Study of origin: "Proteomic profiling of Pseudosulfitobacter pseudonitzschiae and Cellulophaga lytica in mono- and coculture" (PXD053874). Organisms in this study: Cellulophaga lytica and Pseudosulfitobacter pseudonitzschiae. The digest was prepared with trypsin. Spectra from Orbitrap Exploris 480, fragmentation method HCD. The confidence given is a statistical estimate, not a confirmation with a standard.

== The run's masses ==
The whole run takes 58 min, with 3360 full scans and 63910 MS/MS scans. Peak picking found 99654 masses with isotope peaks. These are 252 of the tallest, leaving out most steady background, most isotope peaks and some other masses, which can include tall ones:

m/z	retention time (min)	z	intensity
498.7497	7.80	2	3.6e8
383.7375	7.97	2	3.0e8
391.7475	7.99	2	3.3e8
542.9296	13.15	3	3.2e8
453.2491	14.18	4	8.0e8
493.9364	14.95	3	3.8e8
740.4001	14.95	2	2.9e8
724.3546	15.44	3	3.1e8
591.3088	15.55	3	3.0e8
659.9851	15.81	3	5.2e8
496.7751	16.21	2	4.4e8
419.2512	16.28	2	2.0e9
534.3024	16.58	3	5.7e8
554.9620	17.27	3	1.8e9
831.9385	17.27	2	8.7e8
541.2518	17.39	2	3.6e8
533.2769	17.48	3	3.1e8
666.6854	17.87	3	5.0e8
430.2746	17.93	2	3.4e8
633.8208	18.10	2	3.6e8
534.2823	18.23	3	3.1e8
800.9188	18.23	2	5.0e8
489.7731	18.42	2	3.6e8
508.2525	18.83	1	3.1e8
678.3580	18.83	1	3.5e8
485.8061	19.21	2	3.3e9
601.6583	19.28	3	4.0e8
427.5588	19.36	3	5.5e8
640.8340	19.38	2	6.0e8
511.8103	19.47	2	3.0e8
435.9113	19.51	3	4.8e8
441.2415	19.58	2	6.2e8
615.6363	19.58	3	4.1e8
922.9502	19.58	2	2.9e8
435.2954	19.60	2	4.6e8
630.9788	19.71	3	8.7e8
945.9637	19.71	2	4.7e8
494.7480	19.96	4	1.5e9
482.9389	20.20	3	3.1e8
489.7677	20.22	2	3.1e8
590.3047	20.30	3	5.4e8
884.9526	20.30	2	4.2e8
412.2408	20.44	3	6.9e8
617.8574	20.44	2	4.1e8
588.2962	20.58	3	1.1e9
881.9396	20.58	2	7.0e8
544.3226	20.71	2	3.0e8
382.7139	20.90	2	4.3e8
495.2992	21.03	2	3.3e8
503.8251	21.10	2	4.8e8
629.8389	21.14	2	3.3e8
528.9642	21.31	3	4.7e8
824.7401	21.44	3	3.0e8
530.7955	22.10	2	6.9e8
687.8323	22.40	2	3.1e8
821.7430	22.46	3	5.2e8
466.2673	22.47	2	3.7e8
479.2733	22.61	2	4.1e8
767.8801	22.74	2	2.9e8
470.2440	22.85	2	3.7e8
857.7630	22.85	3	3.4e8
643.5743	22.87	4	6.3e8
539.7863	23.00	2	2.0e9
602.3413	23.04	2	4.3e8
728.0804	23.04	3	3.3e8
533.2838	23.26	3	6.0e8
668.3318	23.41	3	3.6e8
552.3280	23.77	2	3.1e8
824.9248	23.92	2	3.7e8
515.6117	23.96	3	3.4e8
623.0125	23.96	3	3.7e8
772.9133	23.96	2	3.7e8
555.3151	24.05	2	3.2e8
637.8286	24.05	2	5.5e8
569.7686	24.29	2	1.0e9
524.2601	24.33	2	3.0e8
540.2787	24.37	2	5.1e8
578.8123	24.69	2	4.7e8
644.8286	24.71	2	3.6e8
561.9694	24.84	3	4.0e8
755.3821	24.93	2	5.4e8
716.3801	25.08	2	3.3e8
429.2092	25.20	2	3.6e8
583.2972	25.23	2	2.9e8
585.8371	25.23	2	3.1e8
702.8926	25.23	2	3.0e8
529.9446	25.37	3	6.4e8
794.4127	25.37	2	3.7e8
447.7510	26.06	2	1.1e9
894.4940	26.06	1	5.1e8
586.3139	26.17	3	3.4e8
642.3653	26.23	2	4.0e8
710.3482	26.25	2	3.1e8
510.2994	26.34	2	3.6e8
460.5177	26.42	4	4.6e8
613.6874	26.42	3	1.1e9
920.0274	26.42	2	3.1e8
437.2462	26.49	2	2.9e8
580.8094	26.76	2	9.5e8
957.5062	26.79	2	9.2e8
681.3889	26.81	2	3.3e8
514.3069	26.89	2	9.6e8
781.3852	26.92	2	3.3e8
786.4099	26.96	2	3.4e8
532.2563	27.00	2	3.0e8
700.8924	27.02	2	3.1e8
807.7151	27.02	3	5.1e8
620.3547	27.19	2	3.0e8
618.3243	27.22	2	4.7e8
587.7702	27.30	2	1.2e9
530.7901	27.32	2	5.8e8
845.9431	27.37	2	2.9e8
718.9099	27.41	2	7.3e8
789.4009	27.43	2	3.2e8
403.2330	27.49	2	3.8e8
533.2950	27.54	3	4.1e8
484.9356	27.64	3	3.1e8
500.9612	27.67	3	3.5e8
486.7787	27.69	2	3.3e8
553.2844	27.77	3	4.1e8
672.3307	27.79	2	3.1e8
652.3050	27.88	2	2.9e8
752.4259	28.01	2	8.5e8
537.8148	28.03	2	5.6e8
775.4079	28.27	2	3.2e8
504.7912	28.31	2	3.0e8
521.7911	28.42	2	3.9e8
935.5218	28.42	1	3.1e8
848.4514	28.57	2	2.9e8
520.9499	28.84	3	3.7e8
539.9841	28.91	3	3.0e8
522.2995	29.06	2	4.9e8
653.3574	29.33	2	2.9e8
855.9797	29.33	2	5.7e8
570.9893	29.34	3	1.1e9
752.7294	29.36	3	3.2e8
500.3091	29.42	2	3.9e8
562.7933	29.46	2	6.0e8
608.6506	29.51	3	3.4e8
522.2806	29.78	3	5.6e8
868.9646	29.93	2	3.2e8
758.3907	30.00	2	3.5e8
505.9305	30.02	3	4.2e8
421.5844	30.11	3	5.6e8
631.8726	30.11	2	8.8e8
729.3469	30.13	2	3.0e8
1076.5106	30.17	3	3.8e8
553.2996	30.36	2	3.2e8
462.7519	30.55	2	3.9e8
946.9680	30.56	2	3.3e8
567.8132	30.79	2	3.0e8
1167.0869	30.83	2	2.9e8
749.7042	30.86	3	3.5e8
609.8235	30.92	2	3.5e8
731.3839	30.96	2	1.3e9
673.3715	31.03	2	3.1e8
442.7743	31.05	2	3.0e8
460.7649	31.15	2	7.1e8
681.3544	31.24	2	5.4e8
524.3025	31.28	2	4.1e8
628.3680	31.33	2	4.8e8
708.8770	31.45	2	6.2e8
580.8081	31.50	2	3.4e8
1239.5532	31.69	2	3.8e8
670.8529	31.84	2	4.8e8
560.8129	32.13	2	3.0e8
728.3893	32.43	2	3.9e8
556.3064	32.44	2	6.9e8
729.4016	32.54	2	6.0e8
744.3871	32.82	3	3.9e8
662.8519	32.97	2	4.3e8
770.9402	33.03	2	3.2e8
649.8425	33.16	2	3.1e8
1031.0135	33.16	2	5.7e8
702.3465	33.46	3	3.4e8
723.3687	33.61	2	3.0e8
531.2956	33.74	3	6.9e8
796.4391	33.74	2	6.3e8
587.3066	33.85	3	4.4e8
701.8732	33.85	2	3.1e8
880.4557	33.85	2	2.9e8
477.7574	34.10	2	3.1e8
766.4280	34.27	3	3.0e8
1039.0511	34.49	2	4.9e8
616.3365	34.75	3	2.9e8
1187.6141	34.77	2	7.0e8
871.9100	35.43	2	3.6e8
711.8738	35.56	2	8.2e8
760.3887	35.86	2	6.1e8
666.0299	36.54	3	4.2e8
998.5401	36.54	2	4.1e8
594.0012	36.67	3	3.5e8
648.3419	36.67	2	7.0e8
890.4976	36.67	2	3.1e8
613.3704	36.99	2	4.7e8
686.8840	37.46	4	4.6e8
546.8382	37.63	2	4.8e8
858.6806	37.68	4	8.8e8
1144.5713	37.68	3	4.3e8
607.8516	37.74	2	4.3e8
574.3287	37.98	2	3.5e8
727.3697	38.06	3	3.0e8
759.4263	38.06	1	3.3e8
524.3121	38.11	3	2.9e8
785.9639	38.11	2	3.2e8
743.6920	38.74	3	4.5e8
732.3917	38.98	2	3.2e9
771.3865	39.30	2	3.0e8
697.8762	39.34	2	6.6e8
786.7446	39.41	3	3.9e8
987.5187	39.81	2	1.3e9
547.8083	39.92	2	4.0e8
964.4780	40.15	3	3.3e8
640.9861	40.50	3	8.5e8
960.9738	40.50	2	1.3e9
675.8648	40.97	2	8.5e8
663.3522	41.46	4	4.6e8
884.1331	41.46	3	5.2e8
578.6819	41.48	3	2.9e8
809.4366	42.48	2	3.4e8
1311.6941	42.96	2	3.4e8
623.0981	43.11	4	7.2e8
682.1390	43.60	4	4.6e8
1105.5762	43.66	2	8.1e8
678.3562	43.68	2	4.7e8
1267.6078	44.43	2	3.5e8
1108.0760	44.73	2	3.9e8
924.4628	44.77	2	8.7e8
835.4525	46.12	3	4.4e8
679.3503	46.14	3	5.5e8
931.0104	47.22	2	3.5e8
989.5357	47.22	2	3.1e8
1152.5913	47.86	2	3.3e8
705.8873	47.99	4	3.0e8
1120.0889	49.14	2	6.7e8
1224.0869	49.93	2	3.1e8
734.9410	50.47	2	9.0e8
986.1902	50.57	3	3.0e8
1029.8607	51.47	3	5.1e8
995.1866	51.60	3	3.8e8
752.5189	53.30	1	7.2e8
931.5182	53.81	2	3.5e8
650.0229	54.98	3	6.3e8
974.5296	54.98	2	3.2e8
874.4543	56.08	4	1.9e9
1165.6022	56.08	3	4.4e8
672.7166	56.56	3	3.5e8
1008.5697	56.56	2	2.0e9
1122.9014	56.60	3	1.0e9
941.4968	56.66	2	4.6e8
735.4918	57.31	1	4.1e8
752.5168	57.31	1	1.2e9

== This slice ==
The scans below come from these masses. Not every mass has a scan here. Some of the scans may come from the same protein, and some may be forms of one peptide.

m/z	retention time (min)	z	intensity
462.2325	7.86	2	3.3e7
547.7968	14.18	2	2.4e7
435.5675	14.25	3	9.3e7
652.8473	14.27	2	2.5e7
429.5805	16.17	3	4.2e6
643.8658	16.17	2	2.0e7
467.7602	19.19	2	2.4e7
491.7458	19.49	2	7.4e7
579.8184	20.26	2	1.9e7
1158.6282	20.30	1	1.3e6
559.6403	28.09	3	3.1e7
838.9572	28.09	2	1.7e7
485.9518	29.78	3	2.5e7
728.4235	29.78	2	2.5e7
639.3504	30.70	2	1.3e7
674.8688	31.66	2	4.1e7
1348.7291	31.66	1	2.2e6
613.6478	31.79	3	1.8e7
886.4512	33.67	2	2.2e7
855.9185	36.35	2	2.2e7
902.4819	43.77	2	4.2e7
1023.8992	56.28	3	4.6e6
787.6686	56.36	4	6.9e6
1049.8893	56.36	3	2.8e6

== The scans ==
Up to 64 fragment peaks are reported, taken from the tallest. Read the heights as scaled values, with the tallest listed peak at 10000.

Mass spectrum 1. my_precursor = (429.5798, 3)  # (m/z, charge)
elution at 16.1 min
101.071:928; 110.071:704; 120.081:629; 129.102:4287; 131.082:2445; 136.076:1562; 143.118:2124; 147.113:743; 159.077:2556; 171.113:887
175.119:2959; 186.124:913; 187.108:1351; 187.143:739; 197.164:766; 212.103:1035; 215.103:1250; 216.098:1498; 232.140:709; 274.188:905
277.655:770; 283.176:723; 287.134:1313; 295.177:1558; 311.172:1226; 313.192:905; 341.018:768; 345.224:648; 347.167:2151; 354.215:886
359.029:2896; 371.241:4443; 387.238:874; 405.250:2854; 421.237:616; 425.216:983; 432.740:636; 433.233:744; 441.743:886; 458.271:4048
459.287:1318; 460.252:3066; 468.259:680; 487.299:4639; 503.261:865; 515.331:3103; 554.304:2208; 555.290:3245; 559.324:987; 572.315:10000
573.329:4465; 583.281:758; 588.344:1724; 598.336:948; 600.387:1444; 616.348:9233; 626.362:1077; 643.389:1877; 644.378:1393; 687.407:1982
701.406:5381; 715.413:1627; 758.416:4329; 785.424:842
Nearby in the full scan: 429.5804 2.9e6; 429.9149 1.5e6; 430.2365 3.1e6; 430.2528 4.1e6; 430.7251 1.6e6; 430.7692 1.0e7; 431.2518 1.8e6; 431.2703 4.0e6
Peptide: KYIPGGVNSPVR (prob. 0.99)
Protein: Glutamate-1-semialdehyde 2,1-aminomutase (hemL, F0RBQ2)
What each peak is: 572.315 y5, 616.348 b6, 371.241 y3, 458.271 y4, 555.290 y5-17, 175.119 y1, 405.250 b3, 554.304 y5-18, 715.413 b7, 136.076 Y immonium, 311.172 int(PGGV), 212.103 int(PGG), 559.324 b5, 425.216 int(PGGVN), 598.336 b6-18, 186.124 y3(2+), 274.188 y2, 354.215 y3-17, 441.743 y9(2+), 387.238 b3-18, 785.424 y8, 277.655 y5-18(2+), 433.233 y9-17(2+), 432.740 y9-18(2+)
Likely co-fragmented peptide: TGGALLGDR, charge 2, m/z 430.24; its peaks: 159.077 b2, 216.098 b3, 287.134 b4, 347.167 y3, 460.252 y4, 758.416 y8

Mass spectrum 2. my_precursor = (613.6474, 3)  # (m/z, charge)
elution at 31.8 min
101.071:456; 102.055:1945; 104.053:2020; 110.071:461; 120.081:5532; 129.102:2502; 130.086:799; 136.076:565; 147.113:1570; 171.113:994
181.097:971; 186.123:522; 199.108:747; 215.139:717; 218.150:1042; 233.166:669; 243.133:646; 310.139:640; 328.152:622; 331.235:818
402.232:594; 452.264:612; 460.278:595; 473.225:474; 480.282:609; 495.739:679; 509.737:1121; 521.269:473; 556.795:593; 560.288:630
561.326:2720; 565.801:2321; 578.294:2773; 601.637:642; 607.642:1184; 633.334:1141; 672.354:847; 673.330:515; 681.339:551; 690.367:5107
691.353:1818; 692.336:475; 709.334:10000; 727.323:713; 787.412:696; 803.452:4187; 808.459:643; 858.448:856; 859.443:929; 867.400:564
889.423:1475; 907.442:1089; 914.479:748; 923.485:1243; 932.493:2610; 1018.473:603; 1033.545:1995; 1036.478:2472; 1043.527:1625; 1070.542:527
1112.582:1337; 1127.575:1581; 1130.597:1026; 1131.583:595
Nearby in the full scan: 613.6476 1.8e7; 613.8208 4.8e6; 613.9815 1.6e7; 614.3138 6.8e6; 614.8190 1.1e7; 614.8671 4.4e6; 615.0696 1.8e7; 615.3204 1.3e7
Peptide: KGTSFGMPTEIETELAK (prob. 0.99)
Protein: Glutamate-1-semialdehyde 2,1-aminomutase (hemL, F0RBQ2)
What each peak is: 709.334 b7, 120.081 F immonium, 690.367 y6, 803.452 y7, 578.294 b6, 561.326 y5, 932.493 y8, 129.102 y1-18, 1036.478 b10, 565.801 y10(2+), 104.053 M immonium, 1033.545 y9, 102.055 E immonium, 147.113 y1, 889.423 b9-18, 1112.582 y10-18, 607.642 prec-18(3+), 509.737 b10-18(2+), 907.442 b9, 218.150 y2, 1130.597 y10, 171.113 int(PT-28), 181.097 int(PT-18), 672.354 y6-18, 331.235 y3, 130.086 y1-17, 914.479 y8-18, 199.108 int(PT), 215.139 int(EI-28), 243.133 int(EI), 310.139 int(PTE-18), 560.288 b6-18, 328.152 int(PTE), 1018.473 b10-18, 460.278 y4, 402.232 y7(2+), 556.795 y10-18(2+), 681.339 a7, 186.123 b2, 473.225 int(TEIE), 521.269 b5
Likely co-fragmented peptide: VGFDNTIGYLK, charge 2, m/z 613.83; its peaks: 480.282 y4, 808.459 y7, 923.485 y8, 1127.575 y10

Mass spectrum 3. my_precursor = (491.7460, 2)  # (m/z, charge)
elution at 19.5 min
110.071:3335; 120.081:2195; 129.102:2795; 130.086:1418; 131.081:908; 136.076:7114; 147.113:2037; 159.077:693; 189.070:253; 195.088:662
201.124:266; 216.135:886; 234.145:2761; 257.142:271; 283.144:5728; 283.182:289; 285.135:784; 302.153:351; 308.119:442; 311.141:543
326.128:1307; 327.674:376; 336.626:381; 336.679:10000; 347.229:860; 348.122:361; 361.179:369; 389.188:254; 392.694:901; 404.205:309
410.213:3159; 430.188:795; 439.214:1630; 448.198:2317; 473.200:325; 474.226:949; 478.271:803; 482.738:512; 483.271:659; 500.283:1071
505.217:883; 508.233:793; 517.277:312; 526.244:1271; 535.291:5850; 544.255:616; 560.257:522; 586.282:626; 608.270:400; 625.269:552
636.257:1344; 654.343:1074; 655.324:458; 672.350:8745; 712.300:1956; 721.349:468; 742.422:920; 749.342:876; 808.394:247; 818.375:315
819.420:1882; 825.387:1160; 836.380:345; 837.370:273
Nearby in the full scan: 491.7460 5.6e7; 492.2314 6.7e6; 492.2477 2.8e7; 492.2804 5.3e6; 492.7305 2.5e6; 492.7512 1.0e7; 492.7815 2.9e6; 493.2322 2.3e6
Peptide: YFHGMLSK (prob. 0.99)
Protein: Glutamate-1-semialdehyde 2,1-aminomutase (hemL, F0RBQ2)
What each peak is: 336.679 y6(2+), 672.350 y6, 136.076 Y immonium, 535.291 y5, 283.144 a2, 110.071 H immonium, 410.213 y7(2+), 129.102 y1-18, 234.145 y2, 448.198 b3, 120.081 F immonium, 147.113 y1, 819.420 y7, 439.214 int(HGML), 130.086 y1-17, 636.257 b5, 326.128 int(HGM), 654.343 y6-18, 216.135 y2-18, 505.217 b4, 749.342 b6, 347.229 y3, 478.271 y4, 430.188 b3-18, 285.135 int(FH), 195.088 int(HG), 311.141 b2, 482.738 prec-18(2+), 721.349 a6, 655.324 y6-17, 327.674 y6-18(2+), 302.153 int(GML), 836.380 b7, 473.200 int(FHGM), 517.277 y5-18, 257.142 int(FH-28), 201.124 int(LS), 389.188 int(GMLS), 189.070 int(GM)

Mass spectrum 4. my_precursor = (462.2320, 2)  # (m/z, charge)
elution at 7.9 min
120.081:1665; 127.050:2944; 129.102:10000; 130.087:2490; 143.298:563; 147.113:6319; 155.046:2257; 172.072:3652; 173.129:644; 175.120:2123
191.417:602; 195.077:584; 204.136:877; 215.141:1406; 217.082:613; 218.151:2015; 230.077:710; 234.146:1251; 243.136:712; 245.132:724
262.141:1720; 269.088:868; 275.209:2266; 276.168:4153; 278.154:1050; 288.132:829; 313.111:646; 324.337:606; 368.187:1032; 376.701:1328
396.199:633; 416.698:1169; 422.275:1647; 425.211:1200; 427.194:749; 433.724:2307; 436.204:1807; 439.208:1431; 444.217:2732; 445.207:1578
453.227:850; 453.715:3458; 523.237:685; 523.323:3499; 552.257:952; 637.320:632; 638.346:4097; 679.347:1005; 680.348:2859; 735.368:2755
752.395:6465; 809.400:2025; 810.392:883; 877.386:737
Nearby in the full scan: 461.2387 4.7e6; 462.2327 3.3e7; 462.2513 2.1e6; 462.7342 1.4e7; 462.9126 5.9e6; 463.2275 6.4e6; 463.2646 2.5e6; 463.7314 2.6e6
Peptide: GNNDTFKK (prob. 0.99)
Protein: Glutamate-1-semialdehyde 2,1-aminomutase (hemL, F0RBQ2)
What each peak is: 129.102 y1-18, 752.395 y6, 147.113 y1, 638.346 y5, 172.072 b2, 523.323 y4, 453.715 prec-17(2+), 735.368 y6-17, 130.087 y1-17, 433.724 y7(2+), 275.209 y2, 155.046 b2-17, 120.081 F immonium, 422.275 y3, 376.701 y6(2+), 425.211 y7-17(2+), 368.187 y6-17(2+), 269.088 b3-17, 453.227 prec-18(2+), 230.077 int(ND), 217.082 int(DT)

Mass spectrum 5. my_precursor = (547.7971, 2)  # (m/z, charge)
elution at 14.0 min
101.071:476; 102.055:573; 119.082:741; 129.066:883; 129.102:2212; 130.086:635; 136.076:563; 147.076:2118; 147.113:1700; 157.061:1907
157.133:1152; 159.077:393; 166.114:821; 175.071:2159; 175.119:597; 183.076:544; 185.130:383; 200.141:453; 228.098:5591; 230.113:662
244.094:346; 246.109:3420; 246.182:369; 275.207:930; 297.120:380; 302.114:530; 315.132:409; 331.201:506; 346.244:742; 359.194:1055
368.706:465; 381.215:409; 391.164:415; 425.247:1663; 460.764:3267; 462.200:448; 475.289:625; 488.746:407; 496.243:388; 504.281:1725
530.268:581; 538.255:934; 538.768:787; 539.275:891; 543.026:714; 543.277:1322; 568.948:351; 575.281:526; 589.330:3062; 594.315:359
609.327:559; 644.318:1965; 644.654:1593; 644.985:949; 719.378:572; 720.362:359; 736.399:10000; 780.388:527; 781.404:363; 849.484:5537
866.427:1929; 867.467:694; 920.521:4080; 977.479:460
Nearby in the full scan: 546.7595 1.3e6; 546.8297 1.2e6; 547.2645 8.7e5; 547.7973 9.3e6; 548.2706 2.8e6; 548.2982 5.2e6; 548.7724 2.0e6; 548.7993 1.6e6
Peptide: SSALFNEAKK (prob. 0.99)
Protein: Glutamate-1-semialdehyde 2,1-aminomutase (hemL, F0RBQ2)
What each peak is: 736.399 y6, 228.098 b3-18, 849.484 y7, 920.521 y8, 246.109 b3, 460.764 y8(2+), 589.330 y5, 129.102 y1-18, 175.071 b2, 147.076 a2, 157.061 b2-18, 504.281 y9(2+), 147.113 y1, 425.247 y7(2+), 157.133 int(AL-28), 359.194 b4, 275.207 y2, 346.244 y3, 130.086 y1-17, 475.289 y4, 102.055 E immonium, 719.378 y6-17, 368.706 y6(2+), 200.141 int(AK), 462.200 int(FNEA), 391.164 int(FNE), 315.132 int(NEA), 159.077 int(SA), 185.130 int(AL), 297.120 int(NEA-18), 244.094 int(NE)
Likely co-fragmented peptide: TQEQLDAYK, charge 2, m/z 548.27; its peaks: 230.113 b2, 381.215 y3, 496.243 y4, 609.327 y5, 866.427 y7

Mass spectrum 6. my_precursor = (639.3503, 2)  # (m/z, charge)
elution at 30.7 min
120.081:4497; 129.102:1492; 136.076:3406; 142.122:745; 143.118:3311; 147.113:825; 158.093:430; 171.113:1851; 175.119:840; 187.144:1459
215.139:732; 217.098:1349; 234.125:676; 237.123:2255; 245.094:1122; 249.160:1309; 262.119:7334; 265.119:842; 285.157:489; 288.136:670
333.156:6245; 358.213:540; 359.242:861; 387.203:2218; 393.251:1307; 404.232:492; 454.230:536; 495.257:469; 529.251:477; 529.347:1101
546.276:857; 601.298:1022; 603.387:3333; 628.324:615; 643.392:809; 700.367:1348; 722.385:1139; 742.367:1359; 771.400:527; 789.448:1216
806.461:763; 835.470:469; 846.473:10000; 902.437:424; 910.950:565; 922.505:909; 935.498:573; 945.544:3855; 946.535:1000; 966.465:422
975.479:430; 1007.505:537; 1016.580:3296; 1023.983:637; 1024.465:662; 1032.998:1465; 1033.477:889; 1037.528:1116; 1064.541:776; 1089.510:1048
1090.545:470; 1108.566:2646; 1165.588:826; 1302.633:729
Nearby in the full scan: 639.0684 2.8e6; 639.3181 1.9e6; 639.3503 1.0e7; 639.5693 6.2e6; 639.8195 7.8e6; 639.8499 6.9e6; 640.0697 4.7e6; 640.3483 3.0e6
Peptide: FNAVGGEPIFVK (prob. 0.99)
Protein: Glutamate-1-semialdehyde 2,1-aminomutase (hemL, F0RBQ2)
What each peak is: 846.473 y8, 262.119 b2, 333.156 b3, 120.081 F immonium, 945.544 y9, 603.387 y5, 143.118 int(AV-28), 1016.580 y10, 171.113 int(AV), 129.102 y1-18, 393.251 y3, 789.448 y7, 245.094 b2-17, 147.113 y1, 234.125 a2, 358.213 int(PIF), 285.157 int(NAV)

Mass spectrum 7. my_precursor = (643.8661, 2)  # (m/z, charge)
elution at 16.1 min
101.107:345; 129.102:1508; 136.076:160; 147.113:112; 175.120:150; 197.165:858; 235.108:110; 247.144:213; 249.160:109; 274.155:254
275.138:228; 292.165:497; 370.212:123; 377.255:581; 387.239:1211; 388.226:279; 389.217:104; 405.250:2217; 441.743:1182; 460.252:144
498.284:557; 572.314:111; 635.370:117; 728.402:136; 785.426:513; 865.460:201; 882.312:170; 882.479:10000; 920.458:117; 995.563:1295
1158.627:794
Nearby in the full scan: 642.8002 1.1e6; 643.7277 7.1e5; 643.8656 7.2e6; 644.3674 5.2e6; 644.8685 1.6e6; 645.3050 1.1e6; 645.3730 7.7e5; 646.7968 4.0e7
The same neutral mass as scan 1, in a different charge state and at about the same time. Recurring here: that scan's b3, y1, y5, y8 and y9(2+).
Peptide: KYIPGGVNSPVR (prob. 0.99)
Protein: Glutamate-1-semialdehyde 2,1-aminomutase (hemL, F0RBQ2)
What each peak is: 882.479 y9, 405.250 b3, 995.563 y10, 387.239 b3-18, 441.743 y9(2+), 1158.627 y11, 377.255 a3, 498.284 y10(2+), 785.426 y8, 292.165 b2, 101.107 a1, 388.226 b3-17, 274.155 b2-18, 275.138 b2-17, 865.460 y9-17, 136.076 Y immonium, 175.120 y1, 728.402 y7, 572.314 y5

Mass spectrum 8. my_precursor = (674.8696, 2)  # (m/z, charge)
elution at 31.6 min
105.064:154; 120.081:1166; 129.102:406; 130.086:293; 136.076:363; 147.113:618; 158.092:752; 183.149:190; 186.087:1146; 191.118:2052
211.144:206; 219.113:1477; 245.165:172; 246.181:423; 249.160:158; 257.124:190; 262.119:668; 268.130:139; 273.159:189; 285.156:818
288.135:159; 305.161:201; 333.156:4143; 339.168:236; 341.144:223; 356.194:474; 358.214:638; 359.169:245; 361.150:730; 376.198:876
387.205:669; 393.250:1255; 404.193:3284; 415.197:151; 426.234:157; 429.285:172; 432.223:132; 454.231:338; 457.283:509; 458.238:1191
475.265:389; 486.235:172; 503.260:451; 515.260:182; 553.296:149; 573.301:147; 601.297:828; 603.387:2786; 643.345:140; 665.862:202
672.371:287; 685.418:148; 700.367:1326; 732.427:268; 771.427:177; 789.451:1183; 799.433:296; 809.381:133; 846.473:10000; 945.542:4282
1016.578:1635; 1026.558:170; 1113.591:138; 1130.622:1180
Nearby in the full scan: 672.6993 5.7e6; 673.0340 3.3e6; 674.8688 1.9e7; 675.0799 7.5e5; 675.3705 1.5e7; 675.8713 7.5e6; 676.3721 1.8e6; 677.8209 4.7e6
Compared with scan 6, this peptide measures about 71.04 Da heavier. Shared peaks include scan 6's y1, y3, y5, y7, y8, y9 and y10. Shifted by that mass: that scan's b2 to 333.156 (b3 here), b3 to 404.193 (b4 here).
Peptide: AFNAVGGEPIFVK (prob. 0.99)
Protein: Glutamate-1-semialdehyde 2,1-aminomutase (hemL, F0RBQ2)
What each peak is: 846.473 y8, 945.542 y9, 333.156 b3, 404.193 b4, 603.387 y5, 191.118 a2, 1016.578 y10, 219.113 b2, 393.250 y3, 789.451 y7, 1130.622 y11, 120.081 F immonium, 186.087 int(NA), 376.198 a4, 285.156 int(NAV), 158.092 int(NA-28), 262.119 int(FN), 358.214 int(PIF), 147.113 y1, 457.283 int(PIFV), 503.260 b5, 246.181 y2, 129.102 y1-18, 475.265 a5, 130.086 y1-17, 732.427 y6, 341.144 int(GGEP), 211.144 int(PI), 665.862 prec-18(2+), 305.161 a3, 183.149 int(PI-28), 486.235 b5-17, 1113.591 y11-17, 432.223 int(FNAV)

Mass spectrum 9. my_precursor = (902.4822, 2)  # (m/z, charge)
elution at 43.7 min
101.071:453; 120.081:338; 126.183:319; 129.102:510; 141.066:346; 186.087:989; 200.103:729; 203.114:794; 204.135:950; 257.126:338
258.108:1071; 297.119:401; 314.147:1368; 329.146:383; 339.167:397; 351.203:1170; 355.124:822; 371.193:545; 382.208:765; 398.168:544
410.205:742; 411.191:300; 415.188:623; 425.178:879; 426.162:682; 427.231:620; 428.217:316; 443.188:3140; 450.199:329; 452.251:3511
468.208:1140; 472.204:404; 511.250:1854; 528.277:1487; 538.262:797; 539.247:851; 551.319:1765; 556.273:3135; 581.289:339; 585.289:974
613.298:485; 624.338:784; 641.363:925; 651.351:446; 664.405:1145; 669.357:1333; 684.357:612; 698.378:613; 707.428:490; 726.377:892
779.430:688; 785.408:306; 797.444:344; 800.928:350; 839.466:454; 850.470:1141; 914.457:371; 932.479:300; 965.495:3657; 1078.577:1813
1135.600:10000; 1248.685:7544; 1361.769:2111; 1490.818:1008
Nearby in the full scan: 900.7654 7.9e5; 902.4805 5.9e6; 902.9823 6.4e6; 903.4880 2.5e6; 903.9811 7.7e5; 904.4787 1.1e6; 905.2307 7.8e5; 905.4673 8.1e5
Peptide: GGAQEILGIDADIVTFGK (prob. 0.99)
Protein: Glutamate-1-semialdehyde 2,1-aminomutase (hemL, F0RBQ2)
What each peak is: 1135.600 y11, 1248.685 y12, 965.495 y9, 452.251 y4, 443.188 b5, 556.273 b6, 1361.769 y13, 1078.577 y10, 551.319 y5, 528.277 a6, 314.147 b4, 669.357 b7, 351.203 y3, 664.405 y6, 850.470 y8, 258.108 int(QE), 1490.818 y14, 186.087 b3, 204.135 y2, 641.363 a7, 726.377 b8, 425.178 b5-18, 539.247 b6-17, 538.262 b6-18, 200.103 int(AQ), 779.430 y7, 426.162 b5-17, 371.193 int(QEI), 129.102 y1-18, 839.466 b9, 101.071 Q immonium, 651.351 b7-18, 297.119 b4-17, 329.146 int(AQE), 800.928 y15-18(2+), 120.081 F immonium, 257.126 int(GAQ)

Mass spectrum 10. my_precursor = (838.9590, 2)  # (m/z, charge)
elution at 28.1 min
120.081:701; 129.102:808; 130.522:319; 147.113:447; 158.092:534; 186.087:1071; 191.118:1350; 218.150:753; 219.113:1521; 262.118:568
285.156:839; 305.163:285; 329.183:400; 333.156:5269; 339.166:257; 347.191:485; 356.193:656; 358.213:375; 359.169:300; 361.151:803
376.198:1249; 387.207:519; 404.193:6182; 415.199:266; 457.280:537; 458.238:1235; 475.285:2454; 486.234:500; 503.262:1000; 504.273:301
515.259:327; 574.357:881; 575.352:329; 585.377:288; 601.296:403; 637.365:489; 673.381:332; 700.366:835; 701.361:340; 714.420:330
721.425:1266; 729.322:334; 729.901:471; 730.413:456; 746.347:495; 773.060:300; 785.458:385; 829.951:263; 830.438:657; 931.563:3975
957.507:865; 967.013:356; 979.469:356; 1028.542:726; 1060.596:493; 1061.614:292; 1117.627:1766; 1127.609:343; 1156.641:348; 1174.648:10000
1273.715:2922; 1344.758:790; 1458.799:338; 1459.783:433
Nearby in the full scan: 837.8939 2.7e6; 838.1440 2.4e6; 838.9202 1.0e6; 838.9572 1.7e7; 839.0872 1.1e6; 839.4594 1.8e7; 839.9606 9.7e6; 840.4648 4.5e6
Against scan 8, the neutral mass is about 328.18 Da heavier. The peaks in common include scan 8's b2, b3, b4, b5 and y1. Shifted by that mass: scan 8's y2 to 574.357 (y5 here), y3 to 721.425 (y6 here), y5 to 931.563 (y8 here), y6 to 1060.596 (y9 here), y7 to 1117.627 (y10 here).
Peptide: AFNAVGGEPIFVKEAK (prob. 0.99)
Protein: Glutamate-1-semialdehyde 2,1-aminomutase (hemL, F0RBQ2)
What each peak is: 1174.648 y11, 404.193 b4, 333.156 b3, 931.563 y8, 1273.715 y12, 475.285 y4, 1117.627 y10, 219.113 b2, 191.118 a2, 721.425 y6, 376.198 a4, 186.087 int(NA), 503.262 b5, 574.357 y5, 285.156 int(NAV), 129.102 y1-18, 1344.758 y13, 218.150 y2, 120.081 F immonium, 830.438 prec-17(2+), 262.118 int(FN), 457.280 y4-18, 158.092 int(NA-28), 486.234 b5-17, 746.347 b8, 1060.596 y9, 637.365 y12(2+), 347.191 y3, 729.901 y14(2+), 147.113 y1, 329.183 y3-18, 358.213 int(PIF), 1156.641 y11-18, 1458.799 y14, 729.322 b8-17, 714.420 int(PIFVKE), 585.377 int(PIFVK), 305.163 a3, 829.951 prec-18(2+)

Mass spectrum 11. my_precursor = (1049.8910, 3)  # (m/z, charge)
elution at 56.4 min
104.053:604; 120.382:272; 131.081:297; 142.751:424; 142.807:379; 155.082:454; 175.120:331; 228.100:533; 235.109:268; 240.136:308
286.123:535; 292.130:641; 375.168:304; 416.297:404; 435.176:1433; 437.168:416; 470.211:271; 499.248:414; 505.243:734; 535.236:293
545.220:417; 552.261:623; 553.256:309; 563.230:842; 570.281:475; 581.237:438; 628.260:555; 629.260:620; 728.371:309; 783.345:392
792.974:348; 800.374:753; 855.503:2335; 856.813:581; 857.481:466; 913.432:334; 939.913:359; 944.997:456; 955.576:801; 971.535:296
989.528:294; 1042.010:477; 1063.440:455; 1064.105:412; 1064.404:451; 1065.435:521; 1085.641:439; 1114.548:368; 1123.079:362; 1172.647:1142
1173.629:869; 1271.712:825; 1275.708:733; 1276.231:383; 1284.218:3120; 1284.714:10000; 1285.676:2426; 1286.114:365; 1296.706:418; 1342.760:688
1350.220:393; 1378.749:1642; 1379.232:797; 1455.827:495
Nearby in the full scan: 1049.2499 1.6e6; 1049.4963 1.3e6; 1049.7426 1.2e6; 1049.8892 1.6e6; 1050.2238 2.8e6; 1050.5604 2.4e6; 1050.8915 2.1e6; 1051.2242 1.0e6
Peptide: GTSFGMPTEIETELAKLAVSMVPNIDKIR (prob. 0.90)
Protein: Glutamate-1-semialdehyde 2,1-aminomutase (hemL, F0RBQ2)
What each peak is: 1284.218 y23(2+), 855.503 y7, 1172.647 y10, 563.230 b6-18, 1271.712 y11, 1275.708 y23-17(2+), 1342.760 y12, 292.130 int(SFG), 104.053 M immonium, 286.123 int(GMP), 228.100 b3-18, 1455.827 y13, 570.281 int(PTEIE), 581.237 b6, 1064.105 y19(2+), 416.297 y3, 175.120 y1, 375.168 b4-18, 131.081 a2

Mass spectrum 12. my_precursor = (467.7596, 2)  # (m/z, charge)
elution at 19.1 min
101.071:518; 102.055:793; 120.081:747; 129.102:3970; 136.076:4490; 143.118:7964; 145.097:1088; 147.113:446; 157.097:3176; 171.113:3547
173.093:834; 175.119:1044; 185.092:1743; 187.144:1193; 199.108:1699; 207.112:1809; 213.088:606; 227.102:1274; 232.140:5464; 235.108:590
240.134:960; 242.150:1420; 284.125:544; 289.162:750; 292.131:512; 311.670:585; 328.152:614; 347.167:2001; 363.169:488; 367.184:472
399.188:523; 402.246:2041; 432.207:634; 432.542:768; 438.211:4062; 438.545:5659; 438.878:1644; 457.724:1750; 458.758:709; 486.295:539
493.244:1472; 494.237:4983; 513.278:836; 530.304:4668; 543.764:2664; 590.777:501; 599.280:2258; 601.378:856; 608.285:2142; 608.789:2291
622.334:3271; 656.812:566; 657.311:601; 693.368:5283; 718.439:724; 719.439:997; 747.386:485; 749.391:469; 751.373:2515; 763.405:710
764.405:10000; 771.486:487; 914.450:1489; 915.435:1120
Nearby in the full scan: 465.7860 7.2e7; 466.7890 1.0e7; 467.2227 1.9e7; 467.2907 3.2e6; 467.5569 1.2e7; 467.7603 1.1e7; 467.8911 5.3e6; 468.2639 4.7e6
Peptide: GIAYQINR (prob. 0.99)
Protein: Glutamate-1-semialdehyde 2,1-aminomutase (hemL, F0RBQ2)
What each peak is: 764.405 y6, 143.118 a2, 693.368 y5, 530.304 y4, 136.076 Y immonium, 171.113 b2, 402.246 y3, 242.150 b3, 175.119 y1, 513.278 y4-17, 289.162 y2, 458.758 prec-18(2+), 101.071 Q immonium, 363.169 int(AYQ), 747.386 y6-17

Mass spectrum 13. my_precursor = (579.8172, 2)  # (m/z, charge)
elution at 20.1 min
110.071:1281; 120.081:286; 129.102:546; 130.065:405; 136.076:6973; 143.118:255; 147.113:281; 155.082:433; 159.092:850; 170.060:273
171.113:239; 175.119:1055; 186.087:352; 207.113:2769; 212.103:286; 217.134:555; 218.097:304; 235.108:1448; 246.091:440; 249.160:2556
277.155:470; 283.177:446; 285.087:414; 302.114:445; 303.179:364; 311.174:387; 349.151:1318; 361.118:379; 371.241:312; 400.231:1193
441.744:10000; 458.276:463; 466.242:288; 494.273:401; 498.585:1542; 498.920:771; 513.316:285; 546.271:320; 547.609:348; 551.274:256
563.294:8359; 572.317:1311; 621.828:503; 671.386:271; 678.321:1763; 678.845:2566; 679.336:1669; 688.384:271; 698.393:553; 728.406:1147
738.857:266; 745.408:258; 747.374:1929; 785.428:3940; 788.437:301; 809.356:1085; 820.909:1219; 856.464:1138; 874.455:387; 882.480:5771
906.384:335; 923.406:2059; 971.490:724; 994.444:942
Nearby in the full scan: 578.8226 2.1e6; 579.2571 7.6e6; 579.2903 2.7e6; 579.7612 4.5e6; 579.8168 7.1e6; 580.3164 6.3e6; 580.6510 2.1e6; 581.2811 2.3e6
Against scan 1, the neutral mass is about 128.10 Da lighter. Shared peaks include that scan's y1, y3, y4, y5, y8 and y9(2+). Moved by the same mass: scan 1's b3 to 277.155 (b2 here).
Peptide: YIPGGVNSPVR (prob. 0.99)
Protein: Glutamate-1-semialdehyde 2,1-aminomutase (hemL, F0RBQ2)
What each peak is: 441.744 y9(2+), 136.076 Y immonium, 882.480 y9, 785.428 y8, 249.160 a2, 572.317 y5, 728.406 y7, 175.119 y1, 277.155 b2, 458.276 y4, 155.082 int(PG), 311.174 int(PGGV), 371.241 y3, 212.103 int(PGG), 671.386 y6
Likely co-fragmented peptide: WDASGQIPQR, charge 2, m/z 579.29; its peaks: 302.114 b2, 303.179 y2, 400.231 y3, 513.316 y4, 698.393 y6, 856.464 y8, 971.490 y9

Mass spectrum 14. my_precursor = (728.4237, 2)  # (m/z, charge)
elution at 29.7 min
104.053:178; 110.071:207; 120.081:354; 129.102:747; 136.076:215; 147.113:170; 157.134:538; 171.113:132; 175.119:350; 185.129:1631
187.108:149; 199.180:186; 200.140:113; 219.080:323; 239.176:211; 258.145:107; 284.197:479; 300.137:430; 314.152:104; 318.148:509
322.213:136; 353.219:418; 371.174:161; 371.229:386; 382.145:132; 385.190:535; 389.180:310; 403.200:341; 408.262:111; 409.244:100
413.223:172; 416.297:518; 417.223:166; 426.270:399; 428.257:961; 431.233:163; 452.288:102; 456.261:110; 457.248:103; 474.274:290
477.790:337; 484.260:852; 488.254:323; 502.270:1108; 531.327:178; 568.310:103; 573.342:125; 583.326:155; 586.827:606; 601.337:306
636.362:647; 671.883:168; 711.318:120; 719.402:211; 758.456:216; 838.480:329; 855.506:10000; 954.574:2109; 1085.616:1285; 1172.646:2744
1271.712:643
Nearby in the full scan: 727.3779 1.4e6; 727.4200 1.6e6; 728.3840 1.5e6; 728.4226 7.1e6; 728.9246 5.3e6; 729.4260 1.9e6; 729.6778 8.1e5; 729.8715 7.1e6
Compared with scan 11, the neutral mass is about 1691.82 Da lighter. The peaks in common include that scan's y1, y3, y7, y10 and y11.
Peptide: LAVSMVPNIDKIR (prob. 0.99)
Protein: Glutamate-1-semialdehyde 2,1-aminomutase (hemL, F0RBQ2)
What each peak is: 855.506 y7, 1172.646 y10, 954.574 y8, 185.129 b2, 1085.616 y9, 502.270 b5, 428.257 y7(2+), 484.260 b5-18, 636.362 y11(2+), 1271.712 y11, 586.827 y10(2+), 157.134 a2, 416.297 y3, 318.148 int(VSM), 284.197 b3, 300.137 int(VSM-18), 353.219 b4-18, 371.229 b4, 175.119 y1, 477.790 y8(2+), 838.480 y7-17, 219.080 int(SM), 601.337 b6, 474.274 a5, 758.456 y6, 531.327 y4, 104.053 M immonium, 671.883 y12(2+), 583.326 b6-18, 187.108 int(VS), 171.113 int(AV), 573.342 a6, 258.145 int(AVS), 568.310 int(PNIDK)

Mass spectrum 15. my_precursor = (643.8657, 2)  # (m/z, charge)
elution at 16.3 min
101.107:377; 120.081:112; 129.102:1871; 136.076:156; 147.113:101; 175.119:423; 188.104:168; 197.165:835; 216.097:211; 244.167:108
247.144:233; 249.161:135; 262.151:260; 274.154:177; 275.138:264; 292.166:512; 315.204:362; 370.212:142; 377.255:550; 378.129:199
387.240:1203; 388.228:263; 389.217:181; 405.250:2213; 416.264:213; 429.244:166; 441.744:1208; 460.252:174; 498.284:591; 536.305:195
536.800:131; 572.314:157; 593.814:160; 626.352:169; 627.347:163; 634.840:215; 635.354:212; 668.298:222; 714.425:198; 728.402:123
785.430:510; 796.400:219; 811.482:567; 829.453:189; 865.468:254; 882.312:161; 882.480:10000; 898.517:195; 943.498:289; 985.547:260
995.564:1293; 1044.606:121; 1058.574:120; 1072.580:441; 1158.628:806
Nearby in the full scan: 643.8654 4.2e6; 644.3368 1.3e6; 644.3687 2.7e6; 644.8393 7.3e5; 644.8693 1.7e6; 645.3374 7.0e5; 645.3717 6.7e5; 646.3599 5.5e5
Same neutral mass as scan 1, at another charge and at about the same time. Recurring here: scan 1's b3, y1, y5, y8 and y9(2+).
Peptide: KYIPGGVNSPVR (prob. 0.99)
Protein: Glutamate-1-semialdehyde 2,1-aminomutase (hemL, F0RBQ2)
What each peak is: 882.480 y9, 405.250 b3, 995.564 y10, 441.744 y9(2+), 387.240 b3-18, 1158.628 y11, 498.284 y10(2+), 377.255 a3, 292.166 b2, 785.430 y8, 175.119 y1, 101.107 a1, 275.138 b2-17, 635.354 prec-17(2+), 829.453 b8, 274.154 b2-18, 572.314 y5, 136.076 Y immonium, 728.402 y7

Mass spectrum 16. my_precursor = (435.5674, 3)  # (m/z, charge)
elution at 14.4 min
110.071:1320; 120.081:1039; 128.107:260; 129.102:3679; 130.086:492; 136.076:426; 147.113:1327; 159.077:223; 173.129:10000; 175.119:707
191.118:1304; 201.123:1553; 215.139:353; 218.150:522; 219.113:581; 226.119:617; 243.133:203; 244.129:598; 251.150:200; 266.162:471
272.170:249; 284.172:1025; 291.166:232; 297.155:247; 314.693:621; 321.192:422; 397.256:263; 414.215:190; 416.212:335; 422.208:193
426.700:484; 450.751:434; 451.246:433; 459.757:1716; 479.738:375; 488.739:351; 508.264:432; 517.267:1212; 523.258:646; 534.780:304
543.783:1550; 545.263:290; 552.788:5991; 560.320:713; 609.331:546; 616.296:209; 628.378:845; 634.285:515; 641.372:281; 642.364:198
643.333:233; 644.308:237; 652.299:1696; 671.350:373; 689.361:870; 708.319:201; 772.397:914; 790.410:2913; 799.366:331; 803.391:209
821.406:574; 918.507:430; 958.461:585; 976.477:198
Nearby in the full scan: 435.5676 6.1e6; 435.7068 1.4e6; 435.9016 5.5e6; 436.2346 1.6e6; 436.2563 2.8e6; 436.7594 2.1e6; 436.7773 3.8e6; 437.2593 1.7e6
Peptide: SLADKTEYLHK (prob. 0.99)
Protein: Glutamate-1-semialdehyde 2,1-aminomutase (hemL, F0RBQ2)
What each peak is: 173.129 a2, 552.788 y9(2+), 129.102 y1-18, 790.410 y6, 459.757 y7(2+), 201.123 b2, 543.783 y9-18(2+), 147.113 y1, 110.071 H immonium, 517.267 y8(2+), 284.172 y2, 772.397 y6-18, 689.361 y5, 560.320 y4, 244.129 int(DK), 609.331 y10(2+), 130.086 y1-17, 266.162 y2-18, 450.751 y7-18(2+), 451.246 y7-17(2+), 508.264 y8-18(2+), 918.507 y7, 136.076 Y immonium, 671.350 y5-18, 416.212 int(ADKT), 397.256 y3, 251.150 int(LH), 414.215 int(YLH)
Likely co-fragmented peptide: AFETMGSK, charge 2, m/z 435.71; its peaks: 219.113 b2, 291.166 y3, 422.208 y4, 523.258 y5, 652.299 y6, 799.366 y7

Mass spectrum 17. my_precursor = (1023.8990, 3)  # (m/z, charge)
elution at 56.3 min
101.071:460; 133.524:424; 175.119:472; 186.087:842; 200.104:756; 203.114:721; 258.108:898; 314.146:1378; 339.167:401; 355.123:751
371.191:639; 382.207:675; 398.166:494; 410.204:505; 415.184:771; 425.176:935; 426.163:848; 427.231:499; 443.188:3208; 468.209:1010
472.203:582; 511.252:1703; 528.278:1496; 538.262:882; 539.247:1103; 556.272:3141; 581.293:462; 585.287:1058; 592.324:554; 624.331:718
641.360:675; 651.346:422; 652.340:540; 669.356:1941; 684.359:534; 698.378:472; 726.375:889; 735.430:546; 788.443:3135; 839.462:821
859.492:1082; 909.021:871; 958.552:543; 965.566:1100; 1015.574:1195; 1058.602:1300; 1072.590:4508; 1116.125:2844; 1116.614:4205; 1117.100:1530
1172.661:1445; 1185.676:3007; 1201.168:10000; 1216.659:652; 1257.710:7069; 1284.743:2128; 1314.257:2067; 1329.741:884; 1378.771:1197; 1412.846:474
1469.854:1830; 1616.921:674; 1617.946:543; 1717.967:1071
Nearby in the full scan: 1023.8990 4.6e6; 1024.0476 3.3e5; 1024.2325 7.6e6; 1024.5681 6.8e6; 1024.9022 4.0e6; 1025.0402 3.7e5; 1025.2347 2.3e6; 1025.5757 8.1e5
Relative to scan 9, this peptide measures about 1265.73 Da heavier. Recurring here: scan 9's b3, b4, b5, b6, b7, b8 and b9. Moved by the same mass: scan 9's y2 to 1469.854 (y16 here), y3 to 1616.921 (y17 here), y4 to 1717.967 (y18 here).
Peptide: GGAQEILGIDADIVTFGKVIGGGLPVGAFAAR (prob. 0.99)
Protein: Glutamate-1-semialdehyde 2,1-aminomutase (hemL, F0RBQ2)
What each peak is: 1201.168 y25(2+), 1257.710 y26(2+), 1072.590 y12, 443.188 b5, 556.272 b6, 788.443 y8, 1185.676 y13, 1116.125 y23(2+), 1284.743 y14, 1314.257 y27(2+), 669.356 b7, 1469.854 y16, 528.278 y12-17(2+), 1172.661 y24(2+), 314.146 b4, 1058.602 y22(2+), 1378.771 y28(2+), 1015.574 y11, 539.247 b6-17, 965.566 y20(2+), 859.492 y18(2+), 1717.967 y18, 425.176 b5-18, 258.108 int(QE), 726.375 b8, 538.262 b6-18, 909.021 y19(2+), 426.163 b5-17, 186.087 b3, 839.462 b9, 415.184 int(IDAD), 200.104 int(AQ), 641.360 a7, 1616.921 y17, 371.191 int(QEI), 592.324 y6, 735.430 y16(2+), 958.552 y10, 652.340 b7-17, 1412.846 y15, 175.119 y1, 101.071 Q immonium, 651.346 b7-18

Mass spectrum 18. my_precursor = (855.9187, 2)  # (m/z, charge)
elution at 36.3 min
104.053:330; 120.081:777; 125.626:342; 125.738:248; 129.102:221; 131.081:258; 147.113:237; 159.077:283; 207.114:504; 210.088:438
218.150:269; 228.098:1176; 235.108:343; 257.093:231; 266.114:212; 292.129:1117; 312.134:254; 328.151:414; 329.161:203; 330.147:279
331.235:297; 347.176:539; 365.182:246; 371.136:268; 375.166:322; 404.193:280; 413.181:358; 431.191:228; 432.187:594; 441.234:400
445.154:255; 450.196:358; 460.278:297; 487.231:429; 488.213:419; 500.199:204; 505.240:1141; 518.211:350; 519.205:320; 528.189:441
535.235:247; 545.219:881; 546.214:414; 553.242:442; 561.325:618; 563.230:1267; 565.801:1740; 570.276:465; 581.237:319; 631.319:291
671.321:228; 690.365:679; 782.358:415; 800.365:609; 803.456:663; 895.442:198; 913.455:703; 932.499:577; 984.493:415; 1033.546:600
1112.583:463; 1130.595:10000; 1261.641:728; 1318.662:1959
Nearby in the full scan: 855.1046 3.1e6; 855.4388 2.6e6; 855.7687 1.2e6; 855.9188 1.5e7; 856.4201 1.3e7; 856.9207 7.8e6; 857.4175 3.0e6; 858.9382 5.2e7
Compared with scan 2, this peptide measures about 128.10 Da lighter. The peaks in common include scan 2's y4, y5, y6, y7, y8, y9, y10 and y10(2+). Moved by the same mass: scan 2's b6 to 450.196 (b5 here), b7 to 581.237 (b6 here).
Peptide: GTSFGMPTEIETELAK (prob. 0.99)
Protein: Glutamate-1-semialdehyde 2,1-aminomutase (hemL, F0RBQ2)
What each peak is: 1130.595 y10, 1318.662 y12, 565.801 y10(2+), 563.230 b6-18, 228.098 b3-18, 292.129 int(SFG), 120.081 F immonium, 1261.641 y11, 690.365 y6, 803.456 y7, 561.325 y5, 1033.546 y9, 432.187 b5-18, 932.499 y8, 207.114 int(SF-28), 570.276 int(PTEIE), 1112.583 y10-18, 553.242 a6, 328.151 int(PTE), 441.234 int(PTEI), 450.196 b5, 235.108 int(SF), 104.053 M immonium, 375.166 b4-18, 581.237 b6, 331.235 y3, 460.278 y4, 631.319 y11(2+), 159.077 b2, 330.147 int(MPT), 218.150 y2, 131.081 a2, 147.113 y1, 671.321 int(PTEIET), 129.102 y1-18

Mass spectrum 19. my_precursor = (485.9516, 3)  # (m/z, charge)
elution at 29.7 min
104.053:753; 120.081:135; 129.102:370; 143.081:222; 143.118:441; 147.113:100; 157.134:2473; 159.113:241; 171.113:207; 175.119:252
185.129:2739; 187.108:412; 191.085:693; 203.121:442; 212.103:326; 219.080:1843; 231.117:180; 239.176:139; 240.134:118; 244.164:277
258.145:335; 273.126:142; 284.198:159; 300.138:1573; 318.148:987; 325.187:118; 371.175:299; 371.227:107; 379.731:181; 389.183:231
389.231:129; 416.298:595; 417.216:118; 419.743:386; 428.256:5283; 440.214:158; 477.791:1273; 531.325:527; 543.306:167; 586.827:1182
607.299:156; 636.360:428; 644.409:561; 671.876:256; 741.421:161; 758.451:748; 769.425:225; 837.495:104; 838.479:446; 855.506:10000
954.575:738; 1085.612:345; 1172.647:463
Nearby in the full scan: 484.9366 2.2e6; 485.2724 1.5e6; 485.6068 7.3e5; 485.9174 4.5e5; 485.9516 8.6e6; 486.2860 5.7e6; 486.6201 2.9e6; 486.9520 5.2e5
Same neutral mass as scan 14, at another charge and at about the same time. The peaks in common include scan 14's y7(2+), y8, y8(2+), y9, y10, y10(2+), y11(2+) and y12(2+).
Peptide: LAVSMVPNIDKIR (prob. 0.99)
Protein: Glutamate-1-semialdehyde 2,1-aminomutase (hemL, F0RBQ2)
What each peak is: 855.506 y7, 428.256 y7(2+), 185.129 b2, 157.134 a2, 219.080 int(SM), 300.138 int(VSM-18), 477.791 y8(2+), 586.827 y10(2+), 318.148 int(VSM), 104.053 M immonium, 758.451 y6, 954.575 y8, 191.085 int(SM-28), 416.298 y3, 644.409 y5, 531.325 y4, 1172.647 y10, 838.479 y7-17, 203.121 int(MV-28), 143.118 int(AV-28), 636.360 y11(2+), 187.108 int(VS), 419.743 y7-17(2+), 1085.612 y9, 258.145 int(AVS), 212.103 int(PN), 671.876 y12(2+), 175.119 y1, 159.113 int(VS-28), 389.183 int(AVSM), 171.113 int(AV), 379.731 y6(2+), 231.117 int(MV), 543.306 y9(2+), 741.421 y6-17, 284.198 b3, 440.214 int(PNID), 240.134 int(AVS-18), 325.187 int(PNI), 417.216 int(VSMV), 371.227 b4, 837.495 y7-18

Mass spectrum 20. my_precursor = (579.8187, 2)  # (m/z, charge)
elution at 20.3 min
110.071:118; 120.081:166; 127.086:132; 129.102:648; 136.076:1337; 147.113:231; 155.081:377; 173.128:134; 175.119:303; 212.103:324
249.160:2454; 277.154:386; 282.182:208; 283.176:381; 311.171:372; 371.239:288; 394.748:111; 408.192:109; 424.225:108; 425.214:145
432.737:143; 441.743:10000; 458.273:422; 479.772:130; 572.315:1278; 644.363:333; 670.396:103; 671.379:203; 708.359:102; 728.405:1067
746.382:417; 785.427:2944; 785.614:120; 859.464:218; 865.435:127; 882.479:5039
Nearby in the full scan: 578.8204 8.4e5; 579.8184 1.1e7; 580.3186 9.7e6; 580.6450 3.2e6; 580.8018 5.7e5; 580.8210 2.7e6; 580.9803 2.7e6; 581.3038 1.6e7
Same precursor as scan 13 and at about the same time. Recurring here: scan 13's y3, y4, y5, y6, y7, y8, y9 and y9(2+).
Peptide: YIPGGVNSPVR (prob. 0.99)
Protein: Glutamate-1-semialdehyde 2,1-aminomutase (hemL, F0RBQ2)
What each peak is: 441.743 y9(2+), 882.479 y9, 785.427 y8, 249.160 a2, 136.076 Y immonium, 572.315 y5, 728.405 y7, 458.273 y4, 277.154 b2, 155.081 int(PG), 311.171 int(PGGV), 212.103 int(PGG), 175.119 y1, 371.239 y3, 671.379 y6, 425.214 int(PGGVN), 432.737 y9-18(2+), 127.086 int(PG-28)

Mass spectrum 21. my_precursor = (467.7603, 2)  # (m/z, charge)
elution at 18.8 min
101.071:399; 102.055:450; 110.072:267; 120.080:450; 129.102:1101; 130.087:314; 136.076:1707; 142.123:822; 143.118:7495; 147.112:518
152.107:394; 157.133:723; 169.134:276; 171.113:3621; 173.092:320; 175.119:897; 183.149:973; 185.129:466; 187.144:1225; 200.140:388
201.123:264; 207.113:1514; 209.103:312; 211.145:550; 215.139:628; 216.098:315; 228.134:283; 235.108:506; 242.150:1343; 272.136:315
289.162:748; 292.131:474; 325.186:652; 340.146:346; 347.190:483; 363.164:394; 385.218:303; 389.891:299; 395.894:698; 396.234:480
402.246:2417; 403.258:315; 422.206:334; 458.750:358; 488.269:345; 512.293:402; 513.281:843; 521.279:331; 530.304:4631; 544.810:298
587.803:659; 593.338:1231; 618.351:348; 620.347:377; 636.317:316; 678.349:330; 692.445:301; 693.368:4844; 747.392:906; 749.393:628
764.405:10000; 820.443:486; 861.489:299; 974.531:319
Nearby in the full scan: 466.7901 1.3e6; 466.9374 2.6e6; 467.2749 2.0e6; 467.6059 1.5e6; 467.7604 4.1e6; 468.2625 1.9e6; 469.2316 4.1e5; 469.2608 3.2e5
The same precursor as scan 12 and at about the same time. Recurring here: scan 12's b2, b3, y1, y2, y3, y4, y5 and y6.
Peptide: GIAYQINR (prob. 0.99)
Protein: Glutamate-1-semialdehyde 2,1-aminomutase (hemL, F0RBQ2)
What each peak is: 764.405 y6, 143.118 a2, 693.368 y5, 530.304 y4, 171.113 b2, 402.246 y3, 136.076 Y immonium, 207.113 int(AY-28), 242.150 b3, 175.119 y1, 513.281 y4-17, 289.162 y2, 157.133 int(IA-28), 235.108 int(AY), 347.190 y5(2+), 292.131 int(YQ), 185.129 int(IA), 512.293 y4-18, 101.071 Q immonium, 363.164 int(AYQ), 200.140 int(IN-28), 458.750 prec-18(2+), 272.136 y2-17, 385.218 y3-17, 228.134 int(IN)

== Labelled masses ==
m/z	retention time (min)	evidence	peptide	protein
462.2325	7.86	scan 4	GNNDTFKK	hemL
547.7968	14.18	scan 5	SSALFNEAKK	hemL
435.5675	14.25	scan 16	SLADKTEYLHK	hemL
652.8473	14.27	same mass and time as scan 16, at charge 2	SLADKTEYLHK	hemL
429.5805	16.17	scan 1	KYIPGGVNSPVR	hemL
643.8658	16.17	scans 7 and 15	KYIPGGVNSPVR	hemL
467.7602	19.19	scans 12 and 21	GIAYQINR	hemL
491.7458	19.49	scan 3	YFHGMLSK	hemL
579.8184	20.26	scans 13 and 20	YIPGGVNSPVR	hemL
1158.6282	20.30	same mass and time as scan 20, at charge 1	YIPGGVNSPVR	hemL
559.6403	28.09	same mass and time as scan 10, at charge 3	AFNAVGGEPIFVKEAK	hemL
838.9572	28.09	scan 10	AFNAVGGEPIFVKEAK	hemL
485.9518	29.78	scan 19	LAVSMVPNIDKIR	hemL
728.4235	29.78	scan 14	LAVSMVPNIDKIR	hemL
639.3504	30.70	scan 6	FNAVGGEPIFVK	hemL
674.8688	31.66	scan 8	AFNAVGGEPIFVK	hemL
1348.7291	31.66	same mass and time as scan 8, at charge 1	AFNAVGGEPIFVK	hemL
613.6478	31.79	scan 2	KGTSFGMPTEIETELAK	hemL
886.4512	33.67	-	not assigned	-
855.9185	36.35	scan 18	GTSFGMPTEIETELAK	hemL
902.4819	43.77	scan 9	GGAQEILGIDADIVTFGK	hemL
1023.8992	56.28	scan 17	GGAQEILGIDADIVTFGKVIGGGLPVGAFAAR	hemL
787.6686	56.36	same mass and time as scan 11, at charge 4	GTSFGMPTEIETELAKLAVSMVPNIDKIR	hemL
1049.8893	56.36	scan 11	GTSFGMPTEIETELAKLAVSMVPNIDKIR	hemL

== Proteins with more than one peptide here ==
- Scans 1, 2, 3, 4, 5, 6, 7, 8, 9, 10, 11, 12, 13, 14, 15, 16, 17, 18, 19, 20 and 21: 16 peptides of Glutamate-1-semialdehyde 2,1-aminomutase (hemL, F0RBQ2). These scans cover residues 6-42, 83-112, 250-281, 326-336, 346-353 and 376-391 of its 426 residues.